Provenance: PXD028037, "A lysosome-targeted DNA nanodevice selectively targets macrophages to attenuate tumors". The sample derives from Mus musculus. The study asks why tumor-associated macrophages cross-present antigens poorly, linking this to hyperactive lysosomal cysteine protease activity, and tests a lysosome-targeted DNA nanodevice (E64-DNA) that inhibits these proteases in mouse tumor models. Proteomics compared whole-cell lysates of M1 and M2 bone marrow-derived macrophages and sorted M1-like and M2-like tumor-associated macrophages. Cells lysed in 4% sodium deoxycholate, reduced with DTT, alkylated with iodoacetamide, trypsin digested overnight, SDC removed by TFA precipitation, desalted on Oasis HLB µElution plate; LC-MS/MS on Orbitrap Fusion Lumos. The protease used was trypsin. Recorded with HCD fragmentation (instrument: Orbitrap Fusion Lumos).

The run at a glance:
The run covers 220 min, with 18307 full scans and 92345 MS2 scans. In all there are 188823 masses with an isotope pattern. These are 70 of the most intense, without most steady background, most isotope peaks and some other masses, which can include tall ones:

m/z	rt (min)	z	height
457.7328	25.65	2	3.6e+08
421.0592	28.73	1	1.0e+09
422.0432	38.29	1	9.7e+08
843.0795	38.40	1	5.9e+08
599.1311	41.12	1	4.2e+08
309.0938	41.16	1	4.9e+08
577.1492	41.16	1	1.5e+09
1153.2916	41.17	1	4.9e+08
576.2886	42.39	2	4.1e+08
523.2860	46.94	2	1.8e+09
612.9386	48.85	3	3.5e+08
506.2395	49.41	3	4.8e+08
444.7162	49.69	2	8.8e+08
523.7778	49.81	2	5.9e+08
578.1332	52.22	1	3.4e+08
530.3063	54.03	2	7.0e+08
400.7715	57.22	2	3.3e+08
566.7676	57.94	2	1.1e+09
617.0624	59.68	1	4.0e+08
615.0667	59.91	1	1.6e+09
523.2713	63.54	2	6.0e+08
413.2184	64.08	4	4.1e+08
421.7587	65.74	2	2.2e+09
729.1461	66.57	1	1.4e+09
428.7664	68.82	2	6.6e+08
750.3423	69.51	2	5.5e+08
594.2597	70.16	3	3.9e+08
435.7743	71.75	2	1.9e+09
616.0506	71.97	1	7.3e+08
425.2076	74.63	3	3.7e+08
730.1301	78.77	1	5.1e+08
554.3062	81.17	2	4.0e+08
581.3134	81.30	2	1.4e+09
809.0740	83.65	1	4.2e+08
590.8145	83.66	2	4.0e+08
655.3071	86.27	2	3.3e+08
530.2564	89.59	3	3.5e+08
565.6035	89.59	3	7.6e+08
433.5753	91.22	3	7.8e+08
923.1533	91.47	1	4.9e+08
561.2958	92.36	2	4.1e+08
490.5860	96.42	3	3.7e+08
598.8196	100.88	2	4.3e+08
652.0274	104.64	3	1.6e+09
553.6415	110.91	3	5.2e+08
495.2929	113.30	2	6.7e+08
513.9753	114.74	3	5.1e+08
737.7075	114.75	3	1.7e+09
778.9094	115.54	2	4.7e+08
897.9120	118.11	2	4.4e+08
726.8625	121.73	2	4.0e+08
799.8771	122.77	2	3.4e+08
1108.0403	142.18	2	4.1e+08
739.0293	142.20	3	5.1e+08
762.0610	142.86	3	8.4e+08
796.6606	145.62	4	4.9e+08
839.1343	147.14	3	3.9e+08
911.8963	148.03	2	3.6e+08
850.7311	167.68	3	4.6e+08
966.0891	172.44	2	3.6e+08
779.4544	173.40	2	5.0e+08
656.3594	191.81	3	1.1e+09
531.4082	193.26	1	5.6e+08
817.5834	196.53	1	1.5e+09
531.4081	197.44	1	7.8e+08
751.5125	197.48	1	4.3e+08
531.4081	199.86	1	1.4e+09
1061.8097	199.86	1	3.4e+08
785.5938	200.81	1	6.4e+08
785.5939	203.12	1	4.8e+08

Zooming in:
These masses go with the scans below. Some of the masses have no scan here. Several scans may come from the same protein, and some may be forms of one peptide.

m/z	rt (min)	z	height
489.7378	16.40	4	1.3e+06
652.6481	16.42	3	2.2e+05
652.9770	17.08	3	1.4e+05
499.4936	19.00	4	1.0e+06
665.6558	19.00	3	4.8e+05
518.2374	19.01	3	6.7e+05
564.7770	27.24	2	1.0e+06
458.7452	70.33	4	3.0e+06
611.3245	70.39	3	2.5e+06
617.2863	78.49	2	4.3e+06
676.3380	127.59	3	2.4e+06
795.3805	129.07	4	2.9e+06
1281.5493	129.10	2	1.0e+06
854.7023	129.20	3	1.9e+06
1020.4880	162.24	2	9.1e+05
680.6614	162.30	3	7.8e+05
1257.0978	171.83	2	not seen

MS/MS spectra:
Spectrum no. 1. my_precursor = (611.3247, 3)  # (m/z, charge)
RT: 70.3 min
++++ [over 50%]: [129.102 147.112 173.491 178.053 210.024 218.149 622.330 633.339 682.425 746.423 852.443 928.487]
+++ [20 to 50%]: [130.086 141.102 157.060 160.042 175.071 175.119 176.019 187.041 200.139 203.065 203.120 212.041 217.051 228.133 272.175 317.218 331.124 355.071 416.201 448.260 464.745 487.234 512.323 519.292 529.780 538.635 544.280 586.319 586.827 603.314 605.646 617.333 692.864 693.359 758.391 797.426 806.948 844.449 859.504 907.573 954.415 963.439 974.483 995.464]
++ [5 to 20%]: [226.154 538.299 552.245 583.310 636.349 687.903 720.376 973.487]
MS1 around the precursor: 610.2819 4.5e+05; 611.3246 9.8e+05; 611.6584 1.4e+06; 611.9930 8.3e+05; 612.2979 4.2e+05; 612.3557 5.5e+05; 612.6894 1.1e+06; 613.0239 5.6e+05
ID: SDQQKKEELLNAMVAK
ID confidence: firm, 99%
Fragment ions: y1-H2O at 129.10, y1-NH3 at 130.09, y1 at 147.11, a2 at 175.07, y2-H2O at 200.14, b2 at 203.07, y2 at 218.15, y3 at 317.22, b3 at 331.12, y4 at 448.26, b8(2+) at 487.23, y5 at 519.29, precursor-NH3(3+) at 605.65, y6 at 633.34, b12(2+) at 692.86, y7 at 746.42, b13(2+) at 758.39, y14-NH3(2+) at 806.95, y8 at 859.50

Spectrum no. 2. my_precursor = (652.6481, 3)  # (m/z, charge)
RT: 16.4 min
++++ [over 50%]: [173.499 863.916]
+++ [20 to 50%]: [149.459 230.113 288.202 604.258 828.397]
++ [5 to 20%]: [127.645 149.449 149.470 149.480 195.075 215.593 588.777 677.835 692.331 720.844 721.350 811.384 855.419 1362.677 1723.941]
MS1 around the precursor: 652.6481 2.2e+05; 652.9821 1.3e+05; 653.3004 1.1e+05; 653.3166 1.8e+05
ID: TQASQSTQAHENNRDIR
ID confidence: good, 90%
Fragment ions: b2 at 230.11, y2 at 288.20, y12(2+) at 720.84, y12(2+)+i at 721.35, y14(2+) at 828.40, y15(2+) at 863.92

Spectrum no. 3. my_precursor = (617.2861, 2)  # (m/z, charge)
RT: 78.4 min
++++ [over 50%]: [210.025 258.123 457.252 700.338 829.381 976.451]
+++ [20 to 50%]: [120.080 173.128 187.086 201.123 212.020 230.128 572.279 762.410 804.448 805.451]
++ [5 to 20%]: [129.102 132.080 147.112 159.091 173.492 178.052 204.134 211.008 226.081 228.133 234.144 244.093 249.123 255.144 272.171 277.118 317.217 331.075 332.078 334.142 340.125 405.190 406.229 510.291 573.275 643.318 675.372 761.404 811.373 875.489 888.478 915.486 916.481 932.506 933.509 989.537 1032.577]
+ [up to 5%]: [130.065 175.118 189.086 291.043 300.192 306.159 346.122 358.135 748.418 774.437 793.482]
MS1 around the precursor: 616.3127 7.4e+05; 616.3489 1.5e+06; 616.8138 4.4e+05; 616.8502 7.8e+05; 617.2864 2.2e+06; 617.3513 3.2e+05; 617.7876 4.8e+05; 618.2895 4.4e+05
ID: AWFEGAN(deam)GQPR
ID confidence: firm, 99%
Fragment ions: F immonium at 120.08, W immonium at 159.09, y1 at 175.12, a2 at 230.13, int(GAN(deam)) at 244.09, int(FE-CO) at 249.12, y2-NH3 at 255.14, b2 at 258.12, y2 at 272.17, int(FE) at 277.12, int(FEG) at 334.14, b3 at 405.19, y4 at 457.25, y5 at 572.28, y6 at 643.32, y7 at 700.34, y8-H2O at 811.37, y8 at 829.38, y9 at 976.45

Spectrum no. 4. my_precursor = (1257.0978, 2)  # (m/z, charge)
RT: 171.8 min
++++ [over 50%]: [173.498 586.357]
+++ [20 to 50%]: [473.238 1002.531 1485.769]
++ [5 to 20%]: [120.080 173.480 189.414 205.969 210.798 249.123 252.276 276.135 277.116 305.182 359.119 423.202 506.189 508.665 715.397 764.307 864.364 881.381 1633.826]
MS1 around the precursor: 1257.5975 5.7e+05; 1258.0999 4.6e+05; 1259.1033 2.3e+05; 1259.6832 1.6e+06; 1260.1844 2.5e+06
ID: EFFQDDVFPDTAVTWEPALSAK
ID confidence: good, 90%
Fragment ions: F immonium at 120.08, a2 at 249.12, int(FQ) at 276.14, b2 at 277.12, y3 at 305.18, int(QDD) at 359.12, int(FFQ) at 423.20, int(FQDD) at 506.19, y6 at 586.36, y7 at 715.40, b7 at 881.38, y9 at 1002.53, y14 at 1485.77

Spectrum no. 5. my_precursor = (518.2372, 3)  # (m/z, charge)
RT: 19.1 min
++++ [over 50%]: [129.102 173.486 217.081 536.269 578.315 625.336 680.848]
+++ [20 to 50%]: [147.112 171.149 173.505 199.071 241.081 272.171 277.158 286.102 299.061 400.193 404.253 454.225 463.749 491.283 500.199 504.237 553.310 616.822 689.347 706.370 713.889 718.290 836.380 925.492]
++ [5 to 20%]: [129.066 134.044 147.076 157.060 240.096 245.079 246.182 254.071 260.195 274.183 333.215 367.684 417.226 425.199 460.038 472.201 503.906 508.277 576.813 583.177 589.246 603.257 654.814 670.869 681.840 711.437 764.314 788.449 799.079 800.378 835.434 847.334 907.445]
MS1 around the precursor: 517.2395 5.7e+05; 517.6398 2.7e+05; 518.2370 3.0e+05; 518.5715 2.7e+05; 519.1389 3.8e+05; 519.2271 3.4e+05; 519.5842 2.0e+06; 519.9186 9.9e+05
ID: N(deam)EKSEEEQSSASVK
ID confidence: good, 95%
Fragment ions: y1-H2O at 129.10, y1 at 147.11, a2 at 217.08, b2 at 245.08, y2 at 246.18, y3 at 333.22, y4 at 404.25, y5 at 491.28, y6 at 578.32, b5 at 589.25, y12(2+) at 654.81, y7-NH3 at 689.35, y7 at 706.37, b6 at 718.29, b7 at 847.33

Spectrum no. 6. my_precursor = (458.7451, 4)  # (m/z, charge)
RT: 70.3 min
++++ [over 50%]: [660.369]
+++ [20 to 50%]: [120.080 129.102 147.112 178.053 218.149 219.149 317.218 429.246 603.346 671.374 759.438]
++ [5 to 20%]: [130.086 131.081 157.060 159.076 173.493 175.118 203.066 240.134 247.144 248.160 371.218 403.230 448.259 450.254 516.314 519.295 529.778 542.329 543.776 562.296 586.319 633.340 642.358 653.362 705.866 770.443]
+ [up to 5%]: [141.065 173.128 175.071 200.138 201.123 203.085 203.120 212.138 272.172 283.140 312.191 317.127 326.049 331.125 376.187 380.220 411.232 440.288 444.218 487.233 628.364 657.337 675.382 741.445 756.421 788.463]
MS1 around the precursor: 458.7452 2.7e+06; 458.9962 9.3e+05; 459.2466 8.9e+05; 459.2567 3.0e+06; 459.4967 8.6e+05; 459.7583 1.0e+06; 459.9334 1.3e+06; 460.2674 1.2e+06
Same neutral mass as scan 1, at another charge and at about the same time. The peaks in common include scan 1's b3, b8(2+), y1, y2, y3, y4, y5 and y6.
ID: SDQQKKEELLNAMVAK
ID confidence: firm, 99%
Fragment ions: y1-H2O at 129.10, y1-NH3 at 130.09, y1 at 147.11, a2 at 175.07, y2-H2O at 200.14, y2-NH3 at 201.12, b2 at 203.07, y2 at 218.15, int(NAM) at 317.13, y3 at 317.22, b3 at 331.13, y4 at 448.26, b8(2+) at 487.23, y5 at 519.30, b9(2+) at 543.78, y6 at 633.34, b11(2+) at 657.34

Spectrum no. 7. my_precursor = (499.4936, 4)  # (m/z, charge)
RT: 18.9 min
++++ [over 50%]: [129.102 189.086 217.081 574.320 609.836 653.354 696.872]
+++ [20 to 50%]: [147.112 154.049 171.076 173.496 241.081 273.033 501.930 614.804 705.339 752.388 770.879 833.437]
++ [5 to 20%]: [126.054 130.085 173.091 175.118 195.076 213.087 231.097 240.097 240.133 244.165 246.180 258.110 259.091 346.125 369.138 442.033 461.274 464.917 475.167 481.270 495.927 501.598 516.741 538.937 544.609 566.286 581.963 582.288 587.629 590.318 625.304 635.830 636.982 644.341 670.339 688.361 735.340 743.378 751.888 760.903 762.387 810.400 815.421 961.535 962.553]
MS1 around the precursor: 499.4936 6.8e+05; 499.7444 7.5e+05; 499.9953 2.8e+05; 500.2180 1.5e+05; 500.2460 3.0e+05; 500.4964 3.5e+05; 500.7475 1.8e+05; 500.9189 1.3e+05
ID: SEEEQSSASVKKDETNVK
ID confidence: firm, 99%
Fragment ions: y1-H2O at 129.10, y1-NH3 at 130.09, y1 at 147.11, a2 at 189.09, int(ET-H2O) at 213.09, b2 at 217.08, int(ET) at 231.10, int(EQ-H2O) at 240.10, int(EE-H2O) at 241.08, y2 at 246.18, int(EQ) at 258.11, int(EE) at 259.09, b3 at 346.13, y4 at 461.27, y13(3+) at 464.92, b4 at 475.17, y8(2+) at 481.27, y10(2+) at 574.32, y5 at 590.32, y11(2+) at 609.84, y12-H2O(2+) at 644.34, y12(2+) at 653.35, y13-NH3(2+) at 688.36, y13(2+) at 696.87, y6 at 705.34, y14-H2O(2+) at 751.89, y14-NH3(2+) at 752.39, y14(2+) at 760.90, y7-H2O at 815.42, y7 at 833.44, y8 at 961.54

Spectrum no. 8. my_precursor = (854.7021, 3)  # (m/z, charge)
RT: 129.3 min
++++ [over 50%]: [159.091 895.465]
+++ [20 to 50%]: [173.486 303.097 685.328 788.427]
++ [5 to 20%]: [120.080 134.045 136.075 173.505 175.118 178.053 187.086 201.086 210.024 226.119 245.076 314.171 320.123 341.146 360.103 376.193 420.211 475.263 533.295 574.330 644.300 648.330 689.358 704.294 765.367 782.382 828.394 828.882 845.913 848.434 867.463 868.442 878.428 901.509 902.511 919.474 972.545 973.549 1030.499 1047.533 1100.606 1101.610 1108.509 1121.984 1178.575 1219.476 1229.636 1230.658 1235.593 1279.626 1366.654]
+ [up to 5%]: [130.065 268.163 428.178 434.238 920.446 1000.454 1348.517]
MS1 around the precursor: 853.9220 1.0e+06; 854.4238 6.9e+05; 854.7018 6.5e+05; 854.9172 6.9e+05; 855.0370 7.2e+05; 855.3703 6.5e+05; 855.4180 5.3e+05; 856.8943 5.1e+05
ID: LGNREDPLPQDSFEGVDEDEWD
ID confidence: good, 90%
Fragment ions: F immonium at 120.08, y1 at 134.05, W immonium at 159.09, y2 at 320.12, int(PQD) at 341.15, int(DED) at 360.10, int(PQDS) at 428.18, b6 at 685.33, b7-NH3 at 765.37, b7 at 782.38, b15(2+) at 828.39, a8 at 867.46, b8-NH3 at 878.43, b8 at 895.47, b20(2+) at 1121.98, b11 at 1235.59
Probably co-isolated: GFGTDEQAIVDVVSNR (2+, m/z 853.92): y1 at 175.12, y3 at 376.19, y4 at 475.26, y5 at 574.33, y6 at 689.36, y7 at 788.43, y8 at 901.51, y9 at 972.55, y10 at 1100.61

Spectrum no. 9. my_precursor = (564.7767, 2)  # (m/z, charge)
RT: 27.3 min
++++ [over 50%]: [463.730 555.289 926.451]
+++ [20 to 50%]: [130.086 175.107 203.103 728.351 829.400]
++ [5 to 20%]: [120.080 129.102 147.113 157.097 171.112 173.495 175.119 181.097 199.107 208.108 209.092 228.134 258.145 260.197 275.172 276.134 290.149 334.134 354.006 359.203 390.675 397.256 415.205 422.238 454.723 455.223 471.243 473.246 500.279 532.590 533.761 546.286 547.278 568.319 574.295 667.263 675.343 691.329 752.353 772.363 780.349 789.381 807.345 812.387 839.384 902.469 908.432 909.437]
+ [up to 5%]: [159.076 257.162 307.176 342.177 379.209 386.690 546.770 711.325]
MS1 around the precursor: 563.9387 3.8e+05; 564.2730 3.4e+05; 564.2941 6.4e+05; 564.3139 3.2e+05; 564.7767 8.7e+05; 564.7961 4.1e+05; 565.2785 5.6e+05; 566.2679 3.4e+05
ID: TTPTC(cam)GNHIK
ID confidence: firm, 99%
Fragment ions: y1-H2O at 129.10, y1-NH3 at 130.09, y1 at 147.11, int(TP-CO) at 171.11, a2 at 175.11, int(TP-H2O) at 181.10, int(TP) at 199.11, b2 at 203.10, y2 at 260.20, y3 at 397.26, y7(2+) at 415.21, y8-H2O(2+) at 454.72, y8-H2O(2+)+i at 455.22, y8(2+) at 463.73, y5 at 568.32, int(PTC(cam)GNH) at 667.26, y6-NH3 at 711.33, y6 at 728.35, y7 at 829.40, y8 at 926.45

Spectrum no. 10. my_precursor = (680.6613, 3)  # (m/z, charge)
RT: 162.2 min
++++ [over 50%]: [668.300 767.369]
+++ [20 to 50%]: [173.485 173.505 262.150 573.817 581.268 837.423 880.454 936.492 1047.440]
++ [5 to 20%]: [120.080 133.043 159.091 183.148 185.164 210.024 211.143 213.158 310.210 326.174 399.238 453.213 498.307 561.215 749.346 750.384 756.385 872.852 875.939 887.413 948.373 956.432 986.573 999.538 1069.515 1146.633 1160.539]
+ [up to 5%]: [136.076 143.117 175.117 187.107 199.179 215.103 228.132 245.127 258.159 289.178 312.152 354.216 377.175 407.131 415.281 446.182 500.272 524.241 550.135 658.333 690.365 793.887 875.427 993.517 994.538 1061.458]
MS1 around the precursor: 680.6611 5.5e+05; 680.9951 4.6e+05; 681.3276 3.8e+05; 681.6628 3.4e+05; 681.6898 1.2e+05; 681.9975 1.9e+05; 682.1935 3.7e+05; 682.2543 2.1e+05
ID: IVWVC(cam)DGGC(cam)LLVSGFDSR
ID confidence: firm, 99%
Fragment ions: F immonium at 120.08, C(cam) immonium at 133.04, W immonium at 159.09, y1 at 175.12, a2 at 185.16, int(VS) at 187.11, b2 at 213.16, y2-NH3 at 245.13, y2 at 262.15, y3 at 377.18, b3 at 399.24, int(WVC(cam)) at 446.18, b4 at 498.31, y4 at 524.24, int(WVC(cam)D) at 561.22, y5 at 581.27, b5 at 658.33, y6 at 668.30, y7-H2O at 749.35, y7 at 767.37, y8 at 880.45, b8 at 887.41, y9 at 993.52, b9 at 1047.44, b10 at 1160.54

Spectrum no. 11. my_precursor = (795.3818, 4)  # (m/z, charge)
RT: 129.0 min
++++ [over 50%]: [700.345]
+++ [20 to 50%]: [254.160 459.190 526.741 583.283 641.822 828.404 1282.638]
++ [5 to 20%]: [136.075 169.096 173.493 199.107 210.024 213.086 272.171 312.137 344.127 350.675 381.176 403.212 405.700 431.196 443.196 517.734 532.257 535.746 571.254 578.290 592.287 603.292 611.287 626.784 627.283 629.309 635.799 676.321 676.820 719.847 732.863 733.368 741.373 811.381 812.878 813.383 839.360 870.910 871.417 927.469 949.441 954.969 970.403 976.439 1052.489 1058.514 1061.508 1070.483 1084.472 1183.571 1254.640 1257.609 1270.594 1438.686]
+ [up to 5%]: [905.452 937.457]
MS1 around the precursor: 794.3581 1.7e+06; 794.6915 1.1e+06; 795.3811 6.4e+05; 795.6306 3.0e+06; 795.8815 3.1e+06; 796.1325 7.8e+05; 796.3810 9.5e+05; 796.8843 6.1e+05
ID: RPHPC(cam)FTSSLVPTMEPAPDMVQPAEMPR
ID confidence: firm, 99%
Fragment ions: int(PA) at 169.10, int(PT) at 199.11, int(PD) at 213.09, b2 at 254.16, y2 at 272.17, int(PDM) at 344.13, y6(2+) at 350.68, int(PAPD) at 381.18, y3 at 403.21, y7-H2O(2+) at 405.70, int(PDMV) at 443.20, int(PTME) at 459.19, b9-H2O(2+) at 526.74, y4 at 532.26, b9(2+) at 535.75, int(PDMVQ) at 571.25, b10-H2O(2+) at 583.28, b10(2+) at 592.29, y5 at 603.29, int(PAPDMV) at 611.29, y11-NH3(2+) at 627.28, y11(2+) at 635.80, b11(2+) at 641.82, y6 at 700.35, y13(2+) at 719.85, y7-NH3 at 811.38, y7 at 828.40, b15(2+) at 870.91, b15(2+)+i at 871.42, y8 at 927.47, y9 at 1058.51, b9 at 1070.48, b10 at 1183.57, a11 at 1254.64, y11 at 1270.59, b11 at 1282.64, y13 at 1438.69

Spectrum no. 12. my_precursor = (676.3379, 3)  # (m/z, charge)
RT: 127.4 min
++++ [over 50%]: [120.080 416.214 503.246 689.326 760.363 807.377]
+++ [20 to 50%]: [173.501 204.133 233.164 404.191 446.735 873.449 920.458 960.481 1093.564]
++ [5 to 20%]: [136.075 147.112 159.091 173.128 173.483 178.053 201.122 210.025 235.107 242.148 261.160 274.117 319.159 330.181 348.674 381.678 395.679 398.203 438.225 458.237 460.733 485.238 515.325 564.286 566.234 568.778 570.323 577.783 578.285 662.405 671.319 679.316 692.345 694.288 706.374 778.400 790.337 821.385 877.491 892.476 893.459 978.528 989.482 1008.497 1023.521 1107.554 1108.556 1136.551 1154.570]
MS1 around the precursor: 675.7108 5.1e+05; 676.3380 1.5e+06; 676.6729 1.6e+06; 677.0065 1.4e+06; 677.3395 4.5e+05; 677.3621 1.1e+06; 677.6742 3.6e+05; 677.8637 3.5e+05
ID: LQGHQDQIFSLAWSPDGK
ID confidence: firm, 99%
Fragment ions: F immonium at 120.08, y1 at 147.11, W immonium at 159.09, int(SL-CO) at 173.13, int(SL) at 201.12, y2 at 204.13, int(IF-CO) at 233.16, int(FS) at 235.11, b2 at 242.15, int(IF) at 261.16, int(WS) at 274.12, y3 at 319.16, b7-NH3(2+) at 395.68, y4-H2O at 398.20, b7(2+) at 404.19, y4 at 416.21, int(SLAW) at 458.24, b8(2+) at 460.73, y5-H2O at 485.24, y5 at 503.25, b5 at 564.29, b10-H2O(2+) at 568.78, b10(2+) at 577.78, b10(2+)+i at 578.29, y6-H2O at 671.32, b6 at 679.32, y6 at 689.33, y7 at 760.36, b7-NH3 at 790.34, b7 at 807.38, y8 at 873.45, b8 at 920.46, y9 at 960.48, y10 at 1107.55, y10+i at 1108.56, b10-H2O at 1136.55, b10 at 1154.57

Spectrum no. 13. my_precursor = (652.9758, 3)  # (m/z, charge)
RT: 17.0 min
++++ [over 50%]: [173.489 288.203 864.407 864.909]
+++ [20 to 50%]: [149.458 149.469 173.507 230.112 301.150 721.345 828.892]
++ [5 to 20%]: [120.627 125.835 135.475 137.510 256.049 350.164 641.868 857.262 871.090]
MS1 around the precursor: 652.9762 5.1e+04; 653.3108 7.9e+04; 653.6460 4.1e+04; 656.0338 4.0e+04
ID: TQASQSTQAHENN(deam)RDIR
ID confidence: tentative, 45%
Alternative assignments: TQASQSTQAHEN(deam)NRDIR - speculative, 35%; something unlisted - speculative, 20%
Fragment ions (best match): b2 at 230.11, y2 at 288.20, b3 at 301.15, y12(2+) at 721.35, y14(2+) at 828.89, y15(2+) at 864.41, y15(2+)+i at 864.91

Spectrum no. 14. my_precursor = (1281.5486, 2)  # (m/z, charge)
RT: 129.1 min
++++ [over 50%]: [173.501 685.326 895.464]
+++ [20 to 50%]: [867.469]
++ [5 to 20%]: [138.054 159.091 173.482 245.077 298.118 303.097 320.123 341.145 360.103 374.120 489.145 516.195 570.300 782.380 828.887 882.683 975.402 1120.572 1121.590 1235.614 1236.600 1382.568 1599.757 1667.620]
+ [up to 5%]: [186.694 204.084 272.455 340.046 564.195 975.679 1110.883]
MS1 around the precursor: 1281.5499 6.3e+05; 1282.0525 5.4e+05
Same neutral mass as scan 8, at another charge and at about the same time. The peaks in common include scan 8's b6, b7, b8, b11 and y2.
ID: LGNREDPLPQDSFEGVDEDEWD
ID confidence: good, 90%
Fragment ions: W immonium at 159.09, int(ED) at 245.08, y2 at 320.12, int(PQD) at 341.15, int(DED) at 360.10, int(EDE) at 374.12, int(DEDE) at 489.15, y4 at 564.20, b5 at 570.30, b6 at 685.33, b7 at 782.38, a8 at 867.47, b8 at 895.46, b10 at 1120.57, b11 at 1235.61

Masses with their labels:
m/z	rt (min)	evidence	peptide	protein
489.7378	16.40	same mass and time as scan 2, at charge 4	TQASQSTQAHENNRDIR	Coro7
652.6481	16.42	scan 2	TQASQSTQAHENNRDIR	Coro7
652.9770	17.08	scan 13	TQASQSTQAHENN(deam)RDIR (site uncertain)	Coro7
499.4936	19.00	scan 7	SEEEQSSASVKKDETNVK	Hnrnpc
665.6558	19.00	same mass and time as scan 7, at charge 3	SEEEQSSASVKKDETNVK	Hnrnpc
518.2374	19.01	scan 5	N(deam)EKSEEEQSSASVK	Hnrnpc
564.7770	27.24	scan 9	TTPTC(cam)GNHIK	Coro7
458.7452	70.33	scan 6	SDQQKKEELLNAMVAK	Coro7
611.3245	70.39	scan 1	SDQQKKEELLNAMVAK	Coro7
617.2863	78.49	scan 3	AWFEGAN(deam)GQPR	Coro7
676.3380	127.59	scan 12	LQGHQDQIFSLAWSPDGK	Coro7
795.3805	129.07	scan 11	RPHPC(cam)FTSSLVPTMEPAPDMVQPAEMPR	Coro7
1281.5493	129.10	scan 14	LGNREDPLPQDSFEGVDEDEWD	Coro7
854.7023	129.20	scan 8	LGNREDPLPQDSFEGVDEDEWD	Coro7
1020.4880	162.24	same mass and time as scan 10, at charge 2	IVWVC(cam)DGGC(cam)LLVSGFDSR	Coro7
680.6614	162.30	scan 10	IVWVC(cam)DGGC(cam)LLVSGFDSR	Coro7
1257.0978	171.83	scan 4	EFFQDDVFPDTAVTWEPALSAK	Coro7

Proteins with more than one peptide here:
- Scans 1, 2, 3, 4, 6, 8, 9, 10, 11, 12, 13 and 14: 9 peptides of Coronin-7 (Coro7, Q9D2V7). These scans cover residues 30-39, 201-217, 390-417, 630-647, 684-701, 818-850 and 885-922 of its 922 residues.
- Scans 5 and 7: 2 peptides of Heterogeneous nuclear ribonucleoproteins C1/C2 (Hnrnpc, Q9Z204). These scans cover residues 238-258 of its 313 residues.